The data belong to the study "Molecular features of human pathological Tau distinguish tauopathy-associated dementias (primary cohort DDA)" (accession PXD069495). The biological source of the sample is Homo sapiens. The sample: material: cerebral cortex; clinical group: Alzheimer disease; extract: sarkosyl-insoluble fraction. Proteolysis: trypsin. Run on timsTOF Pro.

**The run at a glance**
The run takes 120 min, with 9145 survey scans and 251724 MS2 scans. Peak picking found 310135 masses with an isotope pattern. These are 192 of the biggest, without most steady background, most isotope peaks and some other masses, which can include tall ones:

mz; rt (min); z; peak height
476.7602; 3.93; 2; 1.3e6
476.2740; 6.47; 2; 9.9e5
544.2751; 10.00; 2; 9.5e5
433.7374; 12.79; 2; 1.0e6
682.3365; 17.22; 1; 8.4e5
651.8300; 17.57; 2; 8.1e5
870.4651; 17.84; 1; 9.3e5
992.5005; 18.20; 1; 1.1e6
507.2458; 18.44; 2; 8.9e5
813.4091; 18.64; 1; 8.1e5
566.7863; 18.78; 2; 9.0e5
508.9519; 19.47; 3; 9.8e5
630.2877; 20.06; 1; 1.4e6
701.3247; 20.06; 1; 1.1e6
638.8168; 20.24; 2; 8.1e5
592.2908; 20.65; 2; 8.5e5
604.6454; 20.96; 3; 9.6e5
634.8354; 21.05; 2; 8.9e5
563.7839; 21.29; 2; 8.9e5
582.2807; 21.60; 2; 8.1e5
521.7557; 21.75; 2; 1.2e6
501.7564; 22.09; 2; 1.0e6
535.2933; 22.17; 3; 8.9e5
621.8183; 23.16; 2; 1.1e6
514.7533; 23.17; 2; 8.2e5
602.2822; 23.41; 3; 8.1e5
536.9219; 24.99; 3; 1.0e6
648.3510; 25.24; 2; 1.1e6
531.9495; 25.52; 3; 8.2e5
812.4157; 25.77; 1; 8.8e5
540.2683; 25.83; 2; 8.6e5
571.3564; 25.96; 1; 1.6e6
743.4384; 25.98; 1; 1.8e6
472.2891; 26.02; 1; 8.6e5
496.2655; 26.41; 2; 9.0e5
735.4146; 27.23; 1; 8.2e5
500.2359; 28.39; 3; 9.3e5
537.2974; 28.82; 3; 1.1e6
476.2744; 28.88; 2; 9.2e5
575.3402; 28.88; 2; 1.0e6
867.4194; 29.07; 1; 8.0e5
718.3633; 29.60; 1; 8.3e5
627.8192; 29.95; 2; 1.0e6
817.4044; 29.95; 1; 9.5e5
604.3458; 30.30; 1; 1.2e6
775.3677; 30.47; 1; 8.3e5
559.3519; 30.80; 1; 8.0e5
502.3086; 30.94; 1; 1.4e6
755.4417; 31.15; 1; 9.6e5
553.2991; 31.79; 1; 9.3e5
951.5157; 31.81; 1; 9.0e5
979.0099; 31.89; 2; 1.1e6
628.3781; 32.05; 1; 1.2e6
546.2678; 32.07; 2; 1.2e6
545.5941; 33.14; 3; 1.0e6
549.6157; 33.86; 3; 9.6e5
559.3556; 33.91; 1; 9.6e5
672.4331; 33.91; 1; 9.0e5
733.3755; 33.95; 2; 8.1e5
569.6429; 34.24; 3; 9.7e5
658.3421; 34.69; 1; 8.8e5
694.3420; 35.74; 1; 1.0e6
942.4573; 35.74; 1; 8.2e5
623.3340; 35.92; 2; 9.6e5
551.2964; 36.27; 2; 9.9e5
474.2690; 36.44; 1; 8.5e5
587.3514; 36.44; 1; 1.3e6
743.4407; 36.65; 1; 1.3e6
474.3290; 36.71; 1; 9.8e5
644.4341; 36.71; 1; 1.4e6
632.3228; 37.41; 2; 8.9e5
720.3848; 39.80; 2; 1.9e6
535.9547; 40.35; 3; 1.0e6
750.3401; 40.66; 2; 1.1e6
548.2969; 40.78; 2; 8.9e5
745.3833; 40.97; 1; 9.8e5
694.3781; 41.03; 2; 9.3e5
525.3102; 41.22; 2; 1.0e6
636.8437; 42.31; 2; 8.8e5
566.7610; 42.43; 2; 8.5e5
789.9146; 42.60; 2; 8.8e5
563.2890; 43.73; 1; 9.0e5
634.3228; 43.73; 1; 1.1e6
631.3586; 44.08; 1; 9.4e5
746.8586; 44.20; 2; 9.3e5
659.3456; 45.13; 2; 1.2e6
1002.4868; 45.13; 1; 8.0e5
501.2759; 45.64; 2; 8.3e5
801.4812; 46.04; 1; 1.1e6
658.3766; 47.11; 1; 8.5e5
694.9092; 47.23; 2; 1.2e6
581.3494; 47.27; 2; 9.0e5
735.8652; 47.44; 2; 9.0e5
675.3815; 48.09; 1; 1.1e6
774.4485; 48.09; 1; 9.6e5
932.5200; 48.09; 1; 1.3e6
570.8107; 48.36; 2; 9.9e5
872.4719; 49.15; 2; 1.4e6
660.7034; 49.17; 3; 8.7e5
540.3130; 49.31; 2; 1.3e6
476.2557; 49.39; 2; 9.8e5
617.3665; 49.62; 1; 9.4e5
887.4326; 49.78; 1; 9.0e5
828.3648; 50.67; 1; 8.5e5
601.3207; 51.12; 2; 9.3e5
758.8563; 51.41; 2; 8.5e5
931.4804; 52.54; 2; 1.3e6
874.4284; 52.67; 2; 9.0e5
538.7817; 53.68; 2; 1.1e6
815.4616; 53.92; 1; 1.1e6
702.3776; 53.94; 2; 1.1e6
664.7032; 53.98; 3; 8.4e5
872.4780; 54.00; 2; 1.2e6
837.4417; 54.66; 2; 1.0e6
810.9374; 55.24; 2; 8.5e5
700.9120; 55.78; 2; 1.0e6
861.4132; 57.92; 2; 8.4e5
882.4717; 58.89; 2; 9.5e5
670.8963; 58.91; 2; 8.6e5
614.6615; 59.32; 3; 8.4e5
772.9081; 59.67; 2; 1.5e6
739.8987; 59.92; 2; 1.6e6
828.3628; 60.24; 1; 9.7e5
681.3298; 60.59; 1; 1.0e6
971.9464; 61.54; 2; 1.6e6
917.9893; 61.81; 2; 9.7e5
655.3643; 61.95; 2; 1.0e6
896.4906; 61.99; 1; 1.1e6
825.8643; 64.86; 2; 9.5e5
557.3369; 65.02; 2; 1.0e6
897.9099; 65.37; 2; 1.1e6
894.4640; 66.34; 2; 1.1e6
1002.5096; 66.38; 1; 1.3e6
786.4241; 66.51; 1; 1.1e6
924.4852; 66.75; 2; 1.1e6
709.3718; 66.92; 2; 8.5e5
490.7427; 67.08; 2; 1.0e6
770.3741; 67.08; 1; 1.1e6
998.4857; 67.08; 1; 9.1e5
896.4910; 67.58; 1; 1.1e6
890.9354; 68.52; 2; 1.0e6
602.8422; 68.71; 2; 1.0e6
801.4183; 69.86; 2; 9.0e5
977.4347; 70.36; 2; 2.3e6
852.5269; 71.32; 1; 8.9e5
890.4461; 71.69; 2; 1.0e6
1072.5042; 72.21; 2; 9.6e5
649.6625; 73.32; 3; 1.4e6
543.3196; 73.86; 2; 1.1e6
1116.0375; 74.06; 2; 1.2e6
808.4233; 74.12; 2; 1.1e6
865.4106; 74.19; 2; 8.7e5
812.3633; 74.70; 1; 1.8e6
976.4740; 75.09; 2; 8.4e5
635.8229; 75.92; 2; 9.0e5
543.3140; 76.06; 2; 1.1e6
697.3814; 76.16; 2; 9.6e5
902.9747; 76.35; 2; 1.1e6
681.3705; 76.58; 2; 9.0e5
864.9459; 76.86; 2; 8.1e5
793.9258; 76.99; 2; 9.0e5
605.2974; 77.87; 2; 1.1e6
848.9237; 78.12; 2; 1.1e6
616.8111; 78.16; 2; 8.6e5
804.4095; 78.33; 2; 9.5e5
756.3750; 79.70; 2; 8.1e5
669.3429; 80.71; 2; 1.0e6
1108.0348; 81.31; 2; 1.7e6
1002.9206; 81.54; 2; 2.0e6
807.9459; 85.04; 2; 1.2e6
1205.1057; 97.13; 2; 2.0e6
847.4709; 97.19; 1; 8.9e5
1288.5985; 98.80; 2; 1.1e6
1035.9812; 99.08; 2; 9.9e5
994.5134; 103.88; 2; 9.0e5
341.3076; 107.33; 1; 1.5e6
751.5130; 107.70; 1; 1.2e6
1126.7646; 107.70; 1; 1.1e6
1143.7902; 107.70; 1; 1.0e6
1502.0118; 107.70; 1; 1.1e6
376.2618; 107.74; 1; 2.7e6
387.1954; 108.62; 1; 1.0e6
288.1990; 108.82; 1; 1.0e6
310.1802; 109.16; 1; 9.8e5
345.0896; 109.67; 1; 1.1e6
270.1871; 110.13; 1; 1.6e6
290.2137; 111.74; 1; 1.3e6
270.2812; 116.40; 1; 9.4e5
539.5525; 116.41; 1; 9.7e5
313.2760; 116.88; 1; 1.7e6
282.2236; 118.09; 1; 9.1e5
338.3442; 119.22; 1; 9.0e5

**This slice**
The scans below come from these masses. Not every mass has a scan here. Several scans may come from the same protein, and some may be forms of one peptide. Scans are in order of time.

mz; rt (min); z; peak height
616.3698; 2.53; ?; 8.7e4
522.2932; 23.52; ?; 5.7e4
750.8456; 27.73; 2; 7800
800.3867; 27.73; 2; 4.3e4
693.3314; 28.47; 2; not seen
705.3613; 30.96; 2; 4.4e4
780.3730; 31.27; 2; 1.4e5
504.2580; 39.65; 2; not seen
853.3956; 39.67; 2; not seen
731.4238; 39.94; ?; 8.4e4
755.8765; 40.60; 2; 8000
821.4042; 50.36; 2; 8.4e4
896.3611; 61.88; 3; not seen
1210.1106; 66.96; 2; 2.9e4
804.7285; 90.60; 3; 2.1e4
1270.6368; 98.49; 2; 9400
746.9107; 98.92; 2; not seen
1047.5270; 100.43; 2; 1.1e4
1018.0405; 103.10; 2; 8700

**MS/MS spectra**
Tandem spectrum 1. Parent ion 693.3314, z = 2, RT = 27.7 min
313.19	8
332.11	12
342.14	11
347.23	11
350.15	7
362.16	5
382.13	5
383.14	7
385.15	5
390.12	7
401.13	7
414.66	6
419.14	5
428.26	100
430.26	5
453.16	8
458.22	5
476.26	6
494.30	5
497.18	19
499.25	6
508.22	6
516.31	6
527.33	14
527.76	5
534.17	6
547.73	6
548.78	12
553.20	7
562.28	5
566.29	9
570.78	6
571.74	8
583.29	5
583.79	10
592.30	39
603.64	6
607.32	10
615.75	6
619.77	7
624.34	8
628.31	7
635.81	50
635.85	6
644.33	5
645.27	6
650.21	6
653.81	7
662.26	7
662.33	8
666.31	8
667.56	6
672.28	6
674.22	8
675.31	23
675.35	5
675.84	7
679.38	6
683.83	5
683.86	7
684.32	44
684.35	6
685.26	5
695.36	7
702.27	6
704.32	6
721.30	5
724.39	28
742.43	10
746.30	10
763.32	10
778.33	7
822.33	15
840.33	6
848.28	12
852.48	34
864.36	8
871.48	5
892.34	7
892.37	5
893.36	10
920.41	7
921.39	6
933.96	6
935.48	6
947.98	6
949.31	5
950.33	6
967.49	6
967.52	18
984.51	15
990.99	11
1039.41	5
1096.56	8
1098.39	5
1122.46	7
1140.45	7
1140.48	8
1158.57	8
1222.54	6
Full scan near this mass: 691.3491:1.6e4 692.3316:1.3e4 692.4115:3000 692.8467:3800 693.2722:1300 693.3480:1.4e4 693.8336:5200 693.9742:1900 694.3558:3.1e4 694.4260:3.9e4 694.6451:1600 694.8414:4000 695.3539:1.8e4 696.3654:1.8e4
Putative peptide: DSSEDKTEFTVK
Confidence: confident
Peak annotations: internal-SED (332.11), y3 (347.23), b4-H2O (401.13), b4 (419.14), y4 (494.30), b5 (534.17), y9 2+ (548.78), y10-H2O 2+ (583.29), y10-NH3 2+ (583.79), y10 2+ (592.30), y11 2+ (635.81), b6 (662.26), p-H2O 2+ (684.32), y6 (724.39), b7 (763.32), y7 (852.48), a8 (864.36), b8 (892.34), y8 (967.52), b9 (1039.41), y9 (1096.56), b10-H2O (1122.46), b10 (1140.48)

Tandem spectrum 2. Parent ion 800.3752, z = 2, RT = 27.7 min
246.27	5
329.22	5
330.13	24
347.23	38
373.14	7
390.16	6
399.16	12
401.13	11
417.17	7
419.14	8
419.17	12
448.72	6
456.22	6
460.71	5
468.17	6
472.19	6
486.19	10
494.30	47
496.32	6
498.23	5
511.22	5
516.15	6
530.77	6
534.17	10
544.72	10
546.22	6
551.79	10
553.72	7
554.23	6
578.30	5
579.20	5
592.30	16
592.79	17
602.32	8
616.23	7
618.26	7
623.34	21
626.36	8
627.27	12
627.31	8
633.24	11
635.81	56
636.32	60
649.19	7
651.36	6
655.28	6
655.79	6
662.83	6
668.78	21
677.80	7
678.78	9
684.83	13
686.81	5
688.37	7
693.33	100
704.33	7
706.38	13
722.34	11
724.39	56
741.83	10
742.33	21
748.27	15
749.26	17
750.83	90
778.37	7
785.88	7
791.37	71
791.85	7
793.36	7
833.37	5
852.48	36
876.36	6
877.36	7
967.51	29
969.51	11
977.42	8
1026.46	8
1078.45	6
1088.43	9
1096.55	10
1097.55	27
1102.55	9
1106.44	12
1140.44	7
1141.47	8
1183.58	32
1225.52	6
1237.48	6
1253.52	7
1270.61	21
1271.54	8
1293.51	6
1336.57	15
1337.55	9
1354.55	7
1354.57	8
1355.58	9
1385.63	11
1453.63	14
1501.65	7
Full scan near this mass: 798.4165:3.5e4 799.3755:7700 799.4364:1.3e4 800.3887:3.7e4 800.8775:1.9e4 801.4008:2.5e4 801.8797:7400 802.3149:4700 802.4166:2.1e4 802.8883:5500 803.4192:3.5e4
Relative to scan 1, the neutral mass is about 214.09 Da heavier. Recurring here: that scan's y3, y4, y6, y7, y8, y9, y10 2+ and y11 2+. Shifted by that mass: that scan's b4 to 633.24 (b6 here), b5 to 748.27 (b7 here), b6 to 876.36 (b8 here), b7 to 977.42 (b9 here), b8 to 1106.44 (b10 here).
Putative peptide: VDDSSEDKTEFTVK
Confidence: confident
Peak annotations: y3-H2O (329.22), b3 (330.13), y3 (347.23), b4-H2O (399.16), b4 (417.17), internal-DSSE (419.14), b5-H2O (486.19), y4 (494.30), b10-H2O 2+ (544.72), b10 2+ (553.72), y10 2+ (592.30), b11-H2O 2+ (618.26), y5 (623.34), b11 2+ (627.27), y11-NH3 2+ (627.31), b6 (633.24), y11 2+ (635.81), y11 2+ 13C (636.32), b12-H2O 2+ (668.78), b12 2+ (677.80), y12-NH3 2+ (684.83), y12 2+ (693.33), y6-H2O (706.38), y6 (724.39), y13-H2O 2+ (741.83), y13-NH3 2+ (742.33), b7 (748.27), y13 2+ (750.83), p-H2O 2+ (791.37), p-NH3 2+ (791.85), y7 (852.48), b8 (876.36), y8 (967.51), b9 (977.42), a10 (1078.45), b10-H2O (1088.43), y9 (1096.55), b10 (1106.44), y10 (1183.58), a11 (1225.52), b11 (1253.52), y11 (1270.61), b12-H2O (1336.57), b12-NH3 (1337.55), b12 (1354.57), b12 13C (1355.58), y12 (1385.63), b13 (1453.63)

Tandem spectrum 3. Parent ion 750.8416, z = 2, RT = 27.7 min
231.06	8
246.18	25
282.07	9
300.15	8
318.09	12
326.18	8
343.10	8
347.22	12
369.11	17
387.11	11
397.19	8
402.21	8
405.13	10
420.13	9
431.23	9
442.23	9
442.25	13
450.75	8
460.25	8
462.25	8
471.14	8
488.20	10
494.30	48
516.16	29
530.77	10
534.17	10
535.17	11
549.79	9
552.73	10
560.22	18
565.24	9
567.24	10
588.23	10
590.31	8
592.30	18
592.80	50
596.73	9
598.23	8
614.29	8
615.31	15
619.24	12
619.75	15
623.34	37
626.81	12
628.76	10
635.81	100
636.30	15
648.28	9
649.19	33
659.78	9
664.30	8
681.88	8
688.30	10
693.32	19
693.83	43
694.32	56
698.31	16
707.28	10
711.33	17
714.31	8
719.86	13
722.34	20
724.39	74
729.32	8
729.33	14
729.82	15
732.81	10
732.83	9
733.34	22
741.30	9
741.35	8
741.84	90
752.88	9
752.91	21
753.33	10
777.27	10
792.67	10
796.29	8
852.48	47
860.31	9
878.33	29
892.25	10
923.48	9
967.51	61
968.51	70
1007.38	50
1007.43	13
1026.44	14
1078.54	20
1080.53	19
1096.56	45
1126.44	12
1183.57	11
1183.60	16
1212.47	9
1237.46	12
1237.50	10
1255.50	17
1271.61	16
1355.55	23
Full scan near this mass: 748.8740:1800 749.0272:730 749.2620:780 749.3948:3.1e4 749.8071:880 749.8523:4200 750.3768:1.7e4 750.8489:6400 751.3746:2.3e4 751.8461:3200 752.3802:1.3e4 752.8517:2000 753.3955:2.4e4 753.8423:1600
Against scan 2, the neutral mass is about 99.07 Da lighter. The two peak together, so the shorter may have broken off the longer in the ion source. The peaks in common include that scan's y6, y7, y8, y9, y10, y10 2+, y11 2+ and y12 2+. Moved by the same mass: scan 2's b3 to 231.06 (b2 here), b4 to 318.09 (b3 here), b6 to 534.17 (b5 here), b7 to 649.19 (b6 here), b9 to 878.33 (b8 here).
Putative peptide: DDSSEDKTEFTVK
Confidence: confident
Peak annotations: b2 (231.06), y2 (246.18), b3 (318.09), y3 (347.22), b4-H2O (387.11), b4 (405.13), y4 (494.30), b5-H2O (516.16), b5 (534.17), y10 2+ (592.30), b11-H2O 2+ (619.24), b11-H2O 2+ 13C (619.75), y5 (623.34), y11-H2O 2+ (626.81), y11 2+ (635.81), b6 (649.19), y12 2+ (693.32), y6 (724.39), p-H2O 2+ (741.84), y7 (852.48), b8-H2O (860.31), b8 (878.33), y8 (967.51), y8 13C (968.51), b9 (1007.38), y9-H2O (1078.54), y9 (1096.56), y10 (1183.60), b11-H2O (1237.50), b11 (1255.50)

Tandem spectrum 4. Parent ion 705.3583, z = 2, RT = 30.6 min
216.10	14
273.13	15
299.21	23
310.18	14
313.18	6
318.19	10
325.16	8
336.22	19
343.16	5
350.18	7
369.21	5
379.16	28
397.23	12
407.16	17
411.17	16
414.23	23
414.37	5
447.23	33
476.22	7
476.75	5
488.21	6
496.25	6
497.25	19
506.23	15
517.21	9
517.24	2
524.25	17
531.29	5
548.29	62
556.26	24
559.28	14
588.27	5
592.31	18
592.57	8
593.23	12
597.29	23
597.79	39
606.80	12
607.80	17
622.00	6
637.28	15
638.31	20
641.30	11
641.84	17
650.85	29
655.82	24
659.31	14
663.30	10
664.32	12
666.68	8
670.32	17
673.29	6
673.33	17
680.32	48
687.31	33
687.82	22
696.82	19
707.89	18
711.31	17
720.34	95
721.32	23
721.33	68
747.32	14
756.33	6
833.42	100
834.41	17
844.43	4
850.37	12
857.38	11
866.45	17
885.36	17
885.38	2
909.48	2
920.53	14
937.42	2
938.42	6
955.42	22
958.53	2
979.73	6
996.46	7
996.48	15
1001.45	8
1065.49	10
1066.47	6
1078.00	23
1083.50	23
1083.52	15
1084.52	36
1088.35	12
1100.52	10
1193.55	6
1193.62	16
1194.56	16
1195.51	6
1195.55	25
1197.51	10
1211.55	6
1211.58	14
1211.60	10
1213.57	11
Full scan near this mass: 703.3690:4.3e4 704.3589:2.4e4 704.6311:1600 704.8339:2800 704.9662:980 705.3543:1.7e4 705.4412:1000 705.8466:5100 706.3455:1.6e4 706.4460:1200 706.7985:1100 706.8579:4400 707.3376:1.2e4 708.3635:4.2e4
Putative peptide: VVQSYLGDTHYK
Confidence: confident
Peak annotations: a3 (299.21), y2 (310.18), internal-QSY (379.16), b4 (414.23), y3 (447.23), y4 (548.29), b5-H2O (559.28), y10-H2O 2+ (597.29), y11 2+ (655.82), y5 (663.30), y6 (720.34), y7 (833.42), b8-H2O (844.43), y8 (996.48), y9-H2O (1065.49), y9-NH3 (1066.47), y9 (1083.50), b10 (1100.52), y10-H2O (1193.55), y10-NH3 (1194.56), y10 (1211.58)

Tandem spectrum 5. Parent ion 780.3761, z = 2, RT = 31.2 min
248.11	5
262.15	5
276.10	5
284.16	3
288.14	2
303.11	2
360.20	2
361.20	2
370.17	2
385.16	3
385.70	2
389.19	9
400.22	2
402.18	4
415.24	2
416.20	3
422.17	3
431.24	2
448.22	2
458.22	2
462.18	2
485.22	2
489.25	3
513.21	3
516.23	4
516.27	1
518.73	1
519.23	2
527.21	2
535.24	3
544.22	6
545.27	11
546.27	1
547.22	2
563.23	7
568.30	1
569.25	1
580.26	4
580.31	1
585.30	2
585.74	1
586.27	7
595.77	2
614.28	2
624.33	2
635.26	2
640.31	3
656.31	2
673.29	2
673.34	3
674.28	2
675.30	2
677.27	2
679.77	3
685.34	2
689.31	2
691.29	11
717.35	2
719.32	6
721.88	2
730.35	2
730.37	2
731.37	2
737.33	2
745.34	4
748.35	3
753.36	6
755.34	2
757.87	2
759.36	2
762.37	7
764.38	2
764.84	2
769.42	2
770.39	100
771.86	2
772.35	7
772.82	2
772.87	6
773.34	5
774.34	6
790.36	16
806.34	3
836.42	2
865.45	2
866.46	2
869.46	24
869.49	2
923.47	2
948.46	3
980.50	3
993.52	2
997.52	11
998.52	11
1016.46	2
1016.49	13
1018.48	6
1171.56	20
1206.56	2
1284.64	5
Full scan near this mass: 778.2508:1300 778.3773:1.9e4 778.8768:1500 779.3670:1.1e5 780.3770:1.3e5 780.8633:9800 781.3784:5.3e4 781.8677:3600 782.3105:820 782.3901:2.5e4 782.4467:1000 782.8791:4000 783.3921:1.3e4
Putative peptide: TC[Propionamide]LC[Propionamide]QVPQNAANR
Confidence: confident
Peak annotations: a2 (248.11), b2 (276.10), internal-C[Propionamide]L (288.14), internal-C[Propionamide]Q (303.11), y3 (360.20), y7 2+ (385.70), b3 (389.19), internal-C[Propionamide]QV (402.18), y4 (431.24), y5 (545.27), b4 (563.23), y6-NH3 (656.31), b5-H2O (673.29), y6 (673.34), b5 (691.29), y7-NH3 (753.36), a6 (762.37), y7 (770.39), p-NH3 2+ (771.86), b6-H2O (772.35), b6-NH3 (773.34), b6 (790.36), y8 (869.46), y9-NH3 (980.50), y9 (997.52), y9 13C (998.52), y10 (1171.56), y11 (1284.64)

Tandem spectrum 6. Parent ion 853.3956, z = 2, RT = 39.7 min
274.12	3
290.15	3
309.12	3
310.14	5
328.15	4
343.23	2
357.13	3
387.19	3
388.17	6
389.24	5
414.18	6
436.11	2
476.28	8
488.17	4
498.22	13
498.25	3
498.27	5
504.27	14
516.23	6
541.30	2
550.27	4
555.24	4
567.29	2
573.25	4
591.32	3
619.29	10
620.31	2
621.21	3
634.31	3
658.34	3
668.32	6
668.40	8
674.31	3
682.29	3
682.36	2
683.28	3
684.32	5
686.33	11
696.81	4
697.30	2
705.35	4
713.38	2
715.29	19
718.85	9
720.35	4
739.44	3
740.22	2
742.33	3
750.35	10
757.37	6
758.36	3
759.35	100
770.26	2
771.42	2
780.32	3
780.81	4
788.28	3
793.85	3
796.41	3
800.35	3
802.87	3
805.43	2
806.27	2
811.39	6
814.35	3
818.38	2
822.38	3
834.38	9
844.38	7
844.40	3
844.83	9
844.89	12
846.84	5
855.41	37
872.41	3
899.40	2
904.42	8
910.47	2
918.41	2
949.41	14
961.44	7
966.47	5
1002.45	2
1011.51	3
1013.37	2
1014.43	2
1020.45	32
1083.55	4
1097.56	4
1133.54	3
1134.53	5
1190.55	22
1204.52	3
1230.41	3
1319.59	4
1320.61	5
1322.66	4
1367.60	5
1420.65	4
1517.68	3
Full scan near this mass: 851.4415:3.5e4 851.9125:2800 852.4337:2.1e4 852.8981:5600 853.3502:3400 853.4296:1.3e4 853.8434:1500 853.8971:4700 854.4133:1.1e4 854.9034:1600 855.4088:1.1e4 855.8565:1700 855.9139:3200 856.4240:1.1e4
Putative peptide: TSPTEGLADNTN[Deamidated]DLEK
Confidence: confident
Peak annotations: internal-PTE-H2O (310.14), internal-PTE (328.15), b4 (387.19), y3 (389.24), b5-H2O (498.22), internal-PTEGL (498.25), y4 (504.27), b5 (516.23), b6-H2O (555.24), b6 (573.25), y5 (619.29), a7 (658.34), b7-H2O (668.32), b7 (686.33), y6 (720.35), y14-H2O 2+ (750.35), b8 (757.37), y14 2+ (759.35), y15-H2O 2+ (793.85), y15 2+ (802.87), y7 (834.38), p-H2O 2+ (844.38), a9 (844.40), p-NH3 2+ (844.89), b9 (872.41), y8 (949.41), y9-H2O (1002.45), y9 (1020.45), y10 (1133.54), y11 (1190.55), y12 (1319.59), y12 13C (1320.61), y13 (1420.65), y14 (1517.68)

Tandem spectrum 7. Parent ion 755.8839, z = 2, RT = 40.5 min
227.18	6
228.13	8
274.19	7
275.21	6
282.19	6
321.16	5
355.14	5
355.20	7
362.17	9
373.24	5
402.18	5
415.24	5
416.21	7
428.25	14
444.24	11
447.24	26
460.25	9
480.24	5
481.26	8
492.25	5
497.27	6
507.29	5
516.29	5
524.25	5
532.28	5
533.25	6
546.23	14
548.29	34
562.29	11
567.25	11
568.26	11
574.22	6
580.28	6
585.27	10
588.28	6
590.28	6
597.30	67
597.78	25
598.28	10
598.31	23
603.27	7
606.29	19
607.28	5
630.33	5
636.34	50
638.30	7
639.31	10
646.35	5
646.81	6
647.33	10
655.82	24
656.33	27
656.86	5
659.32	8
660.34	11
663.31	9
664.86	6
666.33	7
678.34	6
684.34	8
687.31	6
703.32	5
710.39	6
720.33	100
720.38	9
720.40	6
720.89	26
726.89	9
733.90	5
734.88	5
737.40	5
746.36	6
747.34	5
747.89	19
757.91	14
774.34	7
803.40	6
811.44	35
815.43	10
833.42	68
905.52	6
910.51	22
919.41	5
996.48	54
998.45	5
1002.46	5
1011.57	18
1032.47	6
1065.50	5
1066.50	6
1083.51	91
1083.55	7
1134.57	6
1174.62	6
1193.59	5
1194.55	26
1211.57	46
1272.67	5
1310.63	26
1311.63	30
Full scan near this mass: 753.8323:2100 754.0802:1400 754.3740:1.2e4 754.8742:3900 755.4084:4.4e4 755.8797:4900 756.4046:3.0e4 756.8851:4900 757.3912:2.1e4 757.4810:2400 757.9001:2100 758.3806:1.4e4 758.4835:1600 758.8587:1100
Relative to scan 4, the neutral mass is about 101.05 Da heavier. The peaks in common include that scan's y4, y5, y6, y7, y8, y9, y10 and y11 2+.
Putative peptide: TVVQSYLGDTHYK
Confidence: confident
Peak annotations: internal-VQ (228.13), b3-H2O (282.19), internal-THY (402.18), b4 (428.25), y3 (447.24), b5-H2O (497.27), y9-H2O 2+ (533.25), y4 (548.29), y10-NH3 2+ (597.78), y10 2+ (606.29), y11-H2O 2+ (646.81), y11 2+ (655.82), y11 2+ 13C (656.33), b6-H2O (660.34), y5 (663.31), b6 (678.34), y6 (720.33), y7 (833.42), y8 (996.48), y9-H2O (1065.50), y9-NH3 (1066.50), y9 (1083.51), y10-NH3 (1194.55), y10 (1211.57), y11 (1310.63), y11 13C (1311.63)

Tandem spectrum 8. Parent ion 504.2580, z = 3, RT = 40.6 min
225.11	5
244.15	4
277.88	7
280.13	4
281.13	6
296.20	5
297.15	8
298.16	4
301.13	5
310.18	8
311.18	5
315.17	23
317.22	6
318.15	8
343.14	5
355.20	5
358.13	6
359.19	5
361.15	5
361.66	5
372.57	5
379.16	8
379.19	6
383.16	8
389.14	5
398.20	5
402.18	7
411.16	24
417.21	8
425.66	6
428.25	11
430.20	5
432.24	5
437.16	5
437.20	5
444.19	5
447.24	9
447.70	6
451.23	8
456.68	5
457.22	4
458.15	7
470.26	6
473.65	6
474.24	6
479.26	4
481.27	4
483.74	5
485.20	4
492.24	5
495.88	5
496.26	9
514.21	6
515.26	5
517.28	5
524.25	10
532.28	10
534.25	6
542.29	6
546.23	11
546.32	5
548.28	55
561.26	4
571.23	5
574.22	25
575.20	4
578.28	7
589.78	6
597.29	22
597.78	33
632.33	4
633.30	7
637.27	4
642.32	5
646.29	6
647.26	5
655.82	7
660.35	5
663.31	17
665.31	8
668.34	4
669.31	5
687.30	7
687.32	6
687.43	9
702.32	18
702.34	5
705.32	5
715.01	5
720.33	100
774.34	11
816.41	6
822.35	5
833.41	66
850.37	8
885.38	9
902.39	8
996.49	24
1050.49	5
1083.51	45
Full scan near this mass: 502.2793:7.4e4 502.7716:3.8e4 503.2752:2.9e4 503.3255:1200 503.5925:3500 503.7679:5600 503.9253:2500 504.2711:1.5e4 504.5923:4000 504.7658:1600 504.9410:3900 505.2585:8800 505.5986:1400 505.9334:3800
The same neutral mass as scan 7, at another charge and at about the same time. Recurring here: that scan's y3, y4, y5, y6, y7, y8, y9 and y11 2+.
Putative peptide: TVVQSYLGDTHYK
Confidence: confident
Peak annotations: internal-VQS-H2O (297.15), internal-VQS (315.17), internal-QSY-H2O (361.15), internal-QSY (379.16), internal-GDTH (411.16), y7 2+ (417.21), b4 (428.25), y3 (447.24), internal-QSYL (492.24), y4 (548.28), y11 2+ (655.82), y5 (663.31), y6-H2O (702.32), y6 (720.33), y7 (833.41), y8 (996.49), y9 (1083.51)

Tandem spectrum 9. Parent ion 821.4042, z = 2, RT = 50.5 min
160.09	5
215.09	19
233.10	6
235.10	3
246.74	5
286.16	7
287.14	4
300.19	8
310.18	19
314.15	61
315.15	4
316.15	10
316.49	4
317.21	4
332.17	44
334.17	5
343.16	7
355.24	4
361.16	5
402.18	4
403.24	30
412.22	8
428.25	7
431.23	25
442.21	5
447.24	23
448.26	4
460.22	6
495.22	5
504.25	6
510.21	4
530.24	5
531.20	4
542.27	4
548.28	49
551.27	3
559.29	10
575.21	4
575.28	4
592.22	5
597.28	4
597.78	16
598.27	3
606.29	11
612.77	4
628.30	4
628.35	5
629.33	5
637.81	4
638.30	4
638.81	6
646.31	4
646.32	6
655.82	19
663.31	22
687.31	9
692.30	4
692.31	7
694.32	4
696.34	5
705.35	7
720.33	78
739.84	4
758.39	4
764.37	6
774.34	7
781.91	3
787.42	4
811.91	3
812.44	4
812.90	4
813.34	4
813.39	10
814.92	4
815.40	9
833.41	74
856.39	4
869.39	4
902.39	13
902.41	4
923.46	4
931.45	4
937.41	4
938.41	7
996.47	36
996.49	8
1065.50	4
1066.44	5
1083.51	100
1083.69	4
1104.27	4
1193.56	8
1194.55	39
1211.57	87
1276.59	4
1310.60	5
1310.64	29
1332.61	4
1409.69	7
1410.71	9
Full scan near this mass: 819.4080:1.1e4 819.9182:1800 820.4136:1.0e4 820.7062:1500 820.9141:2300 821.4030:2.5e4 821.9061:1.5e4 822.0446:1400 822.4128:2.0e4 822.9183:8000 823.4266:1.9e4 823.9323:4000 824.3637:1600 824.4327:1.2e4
Relative to scan 7, the neutral mass is about 131.04 Da heavier. The peaks in common include that scan's y6, y7, y8, y9, y10, y10 2+, y11 and y11 2+. Shifted by that mass: scan 7's b4 to 559.29 (b5 here).
Putative peptide: MTVVQSYLGDTHYK
Confidence: confident
Peak annotations: b2-H2O (215.09), b2 (233.10), internal-TVV (300.19), y2 (310.18), b3-H2O (314.15), b3 (332.17), internal-THY (402.18), a4 (403.24), internal-TVVQ (428.25), b4 (431.23), y3 (447.24), y4 (548.28), b5 (559.29), y10-H2O 2+ (597.28), y10-NH3 2+ (597.78), y10 2+ (606.29), b6-H2O (628.30), b6 (646.32), y11 2+ (655.82), y5 (663.31), y12-H2O 2+ (696.34), y12 2+ (705.35), y6 (720.33), b13-NH3 2+ (739.84), y7-H2O (815.40), y7 (833.41), y8 (996.47), y9-H2O (1065.50), y9 (1083.51), y10-H2O (1193.56), y10-NH3 (1194.55), y10 (1211.57), y11 (1310.64), b12 (1332.61), y12 (1409.69), y12 13C (1410.71)

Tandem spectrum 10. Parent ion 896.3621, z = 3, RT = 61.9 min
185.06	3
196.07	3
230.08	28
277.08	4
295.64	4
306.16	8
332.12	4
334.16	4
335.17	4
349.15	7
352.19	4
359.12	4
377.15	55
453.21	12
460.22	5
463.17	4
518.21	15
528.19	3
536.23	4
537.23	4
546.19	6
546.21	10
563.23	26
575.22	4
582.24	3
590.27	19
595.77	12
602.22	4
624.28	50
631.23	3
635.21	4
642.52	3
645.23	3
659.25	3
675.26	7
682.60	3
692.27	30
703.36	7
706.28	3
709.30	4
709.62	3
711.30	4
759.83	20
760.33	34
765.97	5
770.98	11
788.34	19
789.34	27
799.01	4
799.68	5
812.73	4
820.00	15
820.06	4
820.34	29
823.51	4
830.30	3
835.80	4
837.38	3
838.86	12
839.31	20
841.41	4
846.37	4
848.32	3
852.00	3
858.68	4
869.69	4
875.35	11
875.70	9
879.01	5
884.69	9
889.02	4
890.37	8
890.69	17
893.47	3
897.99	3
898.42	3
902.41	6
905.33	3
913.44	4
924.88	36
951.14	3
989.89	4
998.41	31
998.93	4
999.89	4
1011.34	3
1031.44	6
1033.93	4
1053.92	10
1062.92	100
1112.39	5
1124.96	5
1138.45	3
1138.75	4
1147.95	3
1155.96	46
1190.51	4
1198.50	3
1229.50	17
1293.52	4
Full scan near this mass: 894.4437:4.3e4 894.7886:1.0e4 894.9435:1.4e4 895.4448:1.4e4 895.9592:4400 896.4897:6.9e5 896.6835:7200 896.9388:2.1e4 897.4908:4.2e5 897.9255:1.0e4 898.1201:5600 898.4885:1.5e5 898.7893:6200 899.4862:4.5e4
Putative peptide: DNFWEM[Oxidation]GDTGPC[Propionamide]GPC[Propionamide]SEIHYDR
Confidence: confident
Peak annotations: b2 (230.08), internal-EM[Oxidation] (277.08), y4 2+ (295.64), internal-FW (334.16), a3 (349.15), y5 2+ (352.19), b3 (377.15), y3 (453.21), y7 2+ (460.22), internal-WEM[Oxidation] (463.17), b4-NH3 (546.19), b4 (563.23), y4 (590.27), y9 2+ (595.77), y10 2+ (624.28), b5 (692.27), y5 (703.36), y11 2+ (711.30), y12 2+ (759.83), y12 2+ 13C (760.33), y19 3+ (770.98), y13 2+ (788.34), y20 3+ (820.00), y20 3+ 13C (820.34), y14 2+ (838.86), b6 (839.31), p-H2O 3+ (890.37), p-NH3 3+ (890.69), y7-NH3 (902.41), y16 2+ (924.88), y17-NH3 2+ (989.89), y17 2+ (998.41), b8 (1011.34), y18-H2O 2+ (1053.92), y18 2+ (1062.92), b9 (1112.39), y19 2+ (1155.96), y9 (1190.51), y20 2+ (1229.50)

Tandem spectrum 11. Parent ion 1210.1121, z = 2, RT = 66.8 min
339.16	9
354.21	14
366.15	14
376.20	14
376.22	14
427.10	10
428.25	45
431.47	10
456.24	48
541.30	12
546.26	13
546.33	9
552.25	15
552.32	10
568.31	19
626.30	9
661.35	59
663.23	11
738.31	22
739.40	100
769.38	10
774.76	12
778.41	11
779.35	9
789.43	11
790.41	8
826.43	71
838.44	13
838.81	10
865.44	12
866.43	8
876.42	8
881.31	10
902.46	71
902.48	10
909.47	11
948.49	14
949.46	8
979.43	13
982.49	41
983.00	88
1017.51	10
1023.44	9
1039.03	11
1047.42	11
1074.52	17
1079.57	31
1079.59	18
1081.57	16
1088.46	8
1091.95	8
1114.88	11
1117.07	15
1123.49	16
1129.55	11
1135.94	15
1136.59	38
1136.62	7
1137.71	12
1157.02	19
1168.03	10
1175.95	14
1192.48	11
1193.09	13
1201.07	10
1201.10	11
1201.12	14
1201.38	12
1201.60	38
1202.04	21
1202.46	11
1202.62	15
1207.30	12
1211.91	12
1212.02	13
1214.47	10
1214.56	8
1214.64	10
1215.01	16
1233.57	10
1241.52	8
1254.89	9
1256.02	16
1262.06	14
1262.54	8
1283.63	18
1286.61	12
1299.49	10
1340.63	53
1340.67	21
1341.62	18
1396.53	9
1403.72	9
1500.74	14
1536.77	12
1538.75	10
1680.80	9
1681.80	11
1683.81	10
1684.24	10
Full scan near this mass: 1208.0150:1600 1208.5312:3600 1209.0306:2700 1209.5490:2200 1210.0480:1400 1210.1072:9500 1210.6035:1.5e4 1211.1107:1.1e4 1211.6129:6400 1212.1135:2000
Putative peptide: no peptide assigned

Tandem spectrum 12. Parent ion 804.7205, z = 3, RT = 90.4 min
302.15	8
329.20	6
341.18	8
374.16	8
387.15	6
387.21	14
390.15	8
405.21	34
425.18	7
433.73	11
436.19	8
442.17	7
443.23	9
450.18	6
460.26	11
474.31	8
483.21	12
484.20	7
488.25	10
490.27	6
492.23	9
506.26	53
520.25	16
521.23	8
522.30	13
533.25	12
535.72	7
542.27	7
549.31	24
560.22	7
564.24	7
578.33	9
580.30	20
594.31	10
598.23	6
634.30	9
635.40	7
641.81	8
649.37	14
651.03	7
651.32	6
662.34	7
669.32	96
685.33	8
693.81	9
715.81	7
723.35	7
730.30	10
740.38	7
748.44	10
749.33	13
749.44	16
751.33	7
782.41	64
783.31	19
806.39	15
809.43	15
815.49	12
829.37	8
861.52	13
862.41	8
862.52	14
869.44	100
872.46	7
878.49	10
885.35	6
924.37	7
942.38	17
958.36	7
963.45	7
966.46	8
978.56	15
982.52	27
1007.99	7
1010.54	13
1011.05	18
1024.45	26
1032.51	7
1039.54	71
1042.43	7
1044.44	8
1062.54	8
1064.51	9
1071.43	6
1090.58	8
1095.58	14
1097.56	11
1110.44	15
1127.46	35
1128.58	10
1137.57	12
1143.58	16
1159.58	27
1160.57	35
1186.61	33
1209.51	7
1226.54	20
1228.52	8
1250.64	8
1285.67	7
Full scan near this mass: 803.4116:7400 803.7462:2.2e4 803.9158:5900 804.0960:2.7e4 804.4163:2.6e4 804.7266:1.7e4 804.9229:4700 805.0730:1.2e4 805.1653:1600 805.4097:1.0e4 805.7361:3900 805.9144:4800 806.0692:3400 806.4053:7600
Putative peptide: ANPDPNC[Propionamide]C[Propionamide]LGVFGLSLYTTER
Confidence: confident
Peak annotations: y3-H2O (387.21), y3 (405.21), y4-H2O (488.25), y4 (506.26), internal-PDPNC[Propionamide] (598.23), y5-H2O (651.32), y5 (669.32), internal-PNC[Propionamide]C[Propionamide]LG (730.30), y6 (782.41), b7 (783.31), y7 (869.44), y8 (982.52), y17 2+ (1007.99), y9 (1039.54), b10-NH3 (1110.44), b10 (1127.46), y10 (1186.61), b11-NH3 (1209.51), b11 (1226.54), y11 (1285.67)
Probably co-isolated: NSGMPPGAAAIAVLPVTLDTPM[Oxidation]NR (3+, m/z 803.75): b4 (390.15), y4 (533.25), y5 (634.30), y6 (749.33), y7 (862.41), y8 (963.45), b13 (1137.57), y10 (1159.58)

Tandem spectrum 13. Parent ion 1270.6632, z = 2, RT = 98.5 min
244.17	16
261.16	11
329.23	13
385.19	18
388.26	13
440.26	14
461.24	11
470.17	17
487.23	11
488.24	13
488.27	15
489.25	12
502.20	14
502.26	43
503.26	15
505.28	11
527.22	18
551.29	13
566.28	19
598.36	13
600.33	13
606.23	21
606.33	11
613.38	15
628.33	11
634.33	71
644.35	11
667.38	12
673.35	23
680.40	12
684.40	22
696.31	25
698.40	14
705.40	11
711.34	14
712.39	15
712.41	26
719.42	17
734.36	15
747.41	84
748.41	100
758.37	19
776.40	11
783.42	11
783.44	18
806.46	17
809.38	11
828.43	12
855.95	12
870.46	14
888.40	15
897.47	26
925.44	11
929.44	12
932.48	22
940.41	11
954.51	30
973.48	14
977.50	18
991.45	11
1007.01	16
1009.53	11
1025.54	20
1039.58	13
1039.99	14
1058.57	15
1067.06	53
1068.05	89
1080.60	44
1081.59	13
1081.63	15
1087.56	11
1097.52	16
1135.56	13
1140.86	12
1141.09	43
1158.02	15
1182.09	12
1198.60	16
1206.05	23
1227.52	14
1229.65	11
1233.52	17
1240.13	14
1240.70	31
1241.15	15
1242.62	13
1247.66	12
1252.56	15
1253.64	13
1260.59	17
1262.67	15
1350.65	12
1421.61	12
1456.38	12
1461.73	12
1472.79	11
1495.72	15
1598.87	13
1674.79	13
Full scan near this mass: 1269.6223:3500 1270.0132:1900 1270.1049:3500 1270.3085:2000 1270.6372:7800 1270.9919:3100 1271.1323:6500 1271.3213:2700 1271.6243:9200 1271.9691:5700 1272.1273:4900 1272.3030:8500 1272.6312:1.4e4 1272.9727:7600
Putative peptide: FLFPELPEEGSTIPLSAPLPTER
Confidence: probable
Peak annotations: b2 (261.16), y4 (502.26), b4 (505.28), a5 (606.33), b5 (634.33), y6 (712.41), b6 (747.41), y7 (783.44), y8 (870.46), y17 2+ (897.47), y19-H2O 2+ (1009.53), y20 2+ (1067.06), y10 (1080.60)

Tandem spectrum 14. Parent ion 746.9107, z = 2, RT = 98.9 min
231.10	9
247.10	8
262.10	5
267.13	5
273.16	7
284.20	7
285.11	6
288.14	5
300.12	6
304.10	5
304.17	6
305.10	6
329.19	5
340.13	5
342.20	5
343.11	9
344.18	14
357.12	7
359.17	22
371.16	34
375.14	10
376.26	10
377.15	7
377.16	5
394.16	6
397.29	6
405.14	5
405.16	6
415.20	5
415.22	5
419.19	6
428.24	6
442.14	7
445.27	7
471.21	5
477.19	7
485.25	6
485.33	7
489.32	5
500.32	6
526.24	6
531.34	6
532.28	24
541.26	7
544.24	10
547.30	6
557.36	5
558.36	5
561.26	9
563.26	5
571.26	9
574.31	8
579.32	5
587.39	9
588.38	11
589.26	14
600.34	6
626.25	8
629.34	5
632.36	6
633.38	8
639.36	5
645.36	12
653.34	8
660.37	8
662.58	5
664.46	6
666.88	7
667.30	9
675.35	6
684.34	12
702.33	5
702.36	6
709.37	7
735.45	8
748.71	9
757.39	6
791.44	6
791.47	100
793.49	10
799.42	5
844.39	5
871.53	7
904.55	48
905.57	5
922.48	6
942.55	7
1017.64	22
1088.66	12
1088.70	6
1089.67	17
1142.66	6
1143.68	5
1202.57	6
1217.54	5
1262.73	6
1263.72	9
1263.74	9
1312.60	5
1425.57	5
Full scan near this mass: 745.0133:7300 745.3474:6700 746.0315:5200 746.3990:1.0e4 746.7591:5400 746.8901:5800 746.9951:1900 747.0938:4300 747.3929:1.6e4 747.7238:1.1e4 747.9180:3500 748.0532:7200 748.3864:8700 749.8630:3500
Putative peptide: TEC[Propionamide]ALLGFVLDLK
Confidence: confident
Peak annotations: internal-LLG (284.20), internal-GFV (304.17), internal-C[Propionamide]AL (359.17), internal-EC[Propionamide]A (375.14), a3 (377.15), b3 (405.14), y9-H2O 2+ (500.32), b5-H2O (571.26), y5 (587.39), b5 (589.26), b6-H2O (684.34), b6 (702.36), y7 (791.47), y8 (904.55), y9 (1017.64), y10 (1088.66), y11 (1262.73), y11 13C (1263.72), y11 13C (1263.74)

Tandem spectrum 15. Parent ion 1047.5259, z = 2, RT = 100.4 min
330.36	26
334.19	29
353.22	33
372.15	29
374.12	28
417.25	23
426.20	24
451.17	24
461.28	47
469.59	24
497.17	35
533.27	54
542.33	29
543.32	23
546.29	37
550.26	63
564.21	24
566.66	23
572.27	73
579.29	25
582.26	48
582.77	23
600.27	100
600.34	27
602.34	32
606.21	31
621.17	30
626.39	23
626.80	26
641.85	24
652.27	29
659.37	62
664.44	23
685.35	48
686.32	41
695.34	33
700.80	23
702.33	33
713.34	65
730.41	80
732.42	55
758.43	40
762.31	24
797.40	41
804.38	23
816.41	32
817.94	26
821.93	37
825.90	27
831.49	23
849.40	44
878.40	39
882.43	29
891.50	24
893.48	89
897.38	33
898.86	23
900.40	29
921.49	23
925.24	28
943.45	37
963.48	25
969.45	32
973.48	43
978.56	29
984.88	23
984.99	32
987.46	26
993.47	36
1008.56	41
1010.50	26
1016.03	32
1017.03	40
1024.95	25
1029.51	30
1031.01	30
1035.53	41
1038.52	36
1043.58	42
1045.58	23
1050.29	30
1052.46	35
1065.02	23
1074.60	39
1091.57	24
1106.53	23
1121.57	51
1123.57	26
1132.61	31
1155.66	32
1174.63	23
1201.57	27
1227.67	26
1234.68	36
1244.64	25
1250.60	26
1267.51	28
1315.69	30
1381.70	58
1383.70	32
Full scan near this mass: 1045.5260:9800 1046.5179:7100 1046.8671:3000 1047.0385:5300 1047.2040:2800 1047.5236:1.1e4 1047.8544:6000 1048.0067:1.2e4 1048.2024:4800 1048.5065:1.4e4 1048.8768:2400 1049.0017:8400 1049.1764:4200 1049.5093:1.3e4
Putative peptide: GAGGEDLIM[Oxidation]LDIYAIEELR
Confidence: confident
Peak annotations: b5 (372.15), y3 (417.25), internal-IYAI (461.28), y4 (546.29), a7 (572.27), b7-H2O (582.26), b7 (600.27), y5 (659.37), a8 (685.35), b8-H2O (695.34), b8 (713.34), y6 (730.41), y7 (893.48), b10 (973.48), y18-NH3 2+ (1010.50), p-H2O 2+ (1038.52), y9 (1121.57), b12 (1201.57), y10 (1234.68), y11 (1381.70)

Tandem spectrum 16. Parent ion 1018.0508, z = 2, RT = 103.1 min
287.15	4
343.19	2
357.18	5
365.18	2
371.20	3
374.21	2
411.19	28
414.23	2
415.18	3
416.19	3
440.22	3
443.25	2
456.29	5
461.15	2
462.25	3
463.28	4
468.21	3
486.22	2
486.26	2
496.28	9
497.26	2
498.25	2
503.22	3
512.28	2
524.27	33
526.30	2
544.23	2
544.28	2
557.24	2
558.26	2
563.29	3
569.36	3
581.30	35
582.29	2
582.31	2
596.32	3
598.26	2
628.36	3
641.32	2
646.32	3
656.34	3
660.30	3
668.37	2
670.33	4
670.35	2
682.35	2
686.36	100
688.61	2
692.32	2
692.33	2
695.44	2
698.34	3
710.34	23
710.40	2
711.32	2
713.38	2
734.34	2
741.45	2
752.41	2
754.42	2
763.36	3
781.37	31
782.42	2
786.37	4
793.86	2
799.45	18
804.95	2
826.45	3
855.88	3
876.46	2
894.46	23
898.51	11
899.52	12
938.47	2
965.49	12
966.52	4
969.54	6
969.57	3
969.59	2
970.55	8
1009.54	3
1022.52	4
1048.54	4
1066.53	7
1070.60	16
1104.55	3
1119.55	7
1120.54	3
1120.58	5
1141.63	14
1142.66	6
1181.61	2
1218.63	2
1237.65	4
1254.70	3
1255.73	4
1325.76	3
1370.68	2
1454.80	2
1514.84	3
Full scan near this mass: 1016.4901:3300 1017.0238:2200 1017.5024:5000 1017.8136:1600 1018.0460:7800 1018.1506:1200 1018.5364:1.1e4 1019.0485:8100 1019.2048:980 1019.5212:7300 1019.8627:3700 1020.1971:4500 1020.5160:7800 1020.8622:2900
Putative peptide: [Glu->pyro-Glu]-EIADLGEALATAVIPQWQK
Confidence: likely
Peak annotations: b4 (411.19), internal-DLGE (415.18), a5 (496.28), b5 (524.27), b6-H2O (563.29), b6 (581.30), y5 (686.36), b7-H2O (692.33), b7 (710.34), b8-H2O (763.36), b8 (781.37), y6-NH3 (782.42), y6 (799.45), b9 (894.46), y7 (898.51), y7 13C (899.52), b10 (965.49), y8 (969.54), p-NH3 2+ (1009.54), b11-H2O (1048.54), y9 (1070.60), b12-H2O (1119.55), y10 (1141.63), b13-H2O (1218.63), y12 (1325.76), y13 (1454.80)

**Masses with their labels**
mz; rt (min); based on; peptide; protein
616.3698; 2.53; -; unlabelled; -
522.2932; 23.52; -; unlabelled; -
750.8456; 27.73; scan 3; DDSSEDKTEFTVK; AARS1
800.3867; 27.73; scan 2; VDDSSEDKTEFTVK; AARS1
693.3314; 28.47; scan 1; DSSEDKTEFTVK; AARS1
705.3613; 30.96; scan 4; VVQSYLGDTHYK; ATP2B3
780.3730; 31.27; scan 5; TC[Propionamide]LC[Propionamide]QVPQNAANR; AARS1
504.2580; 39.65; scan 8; TVVQSYLGDTHYK; ATP2B3
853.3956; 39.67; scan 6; TSPTEGLADNTN[Deamidated]DLEK; ATP2B3
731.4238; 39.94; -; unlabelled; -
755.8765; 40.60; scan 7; TVVQSYLGDTHYK; ATP2B3
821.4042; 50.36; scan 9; MTVVQSYLGDTHYK; ATP2B3
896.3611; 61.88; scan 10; DNFWEM[Oxidation]GDTGPC[Propionamide]GPC[Propionamide]SEIHYDR; AARS1
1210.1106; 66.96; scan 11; unlabelled; -
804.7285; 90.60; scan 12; ANPDPNC[Propionamide]C[Propionamide]LGVFGLSLYTTER; TRA2B
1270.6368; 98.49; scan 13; FLFPELPEEGSTIPLSAPLPTER; ALS2
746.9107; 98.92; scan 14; TEC[Propionamide]ALLGFVLDLK; ATP2B3
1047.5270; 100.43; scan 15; GAGGEDLIM[Oxidation]LDIYAIEELR; AARS1
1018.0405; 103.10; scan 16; [Glu->pyro-Glu]-EIADLGEALATAVIPQWQK (uncertain); AARS1, if the peptide is right

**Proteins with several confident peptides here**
- Scans 1, 2, 3, 5, 10 and 15: 6 peptides of Alanine--tRNA ligase, cytoplasmic (AARS1, P49588). These scans cover residues 173-194, 456-474, 551-564 and 900-912 of its 968 residues. Scan 16 may belong here too.
- Scans 4, 6, 7, 8, 9 and 14: 5 peptides of Plasma membrane calcium-transporting ATPase 3 (ATP2B3, Q16720). These scans cover residues 65-80, 483-496 and 543-555 of its 1220 residues.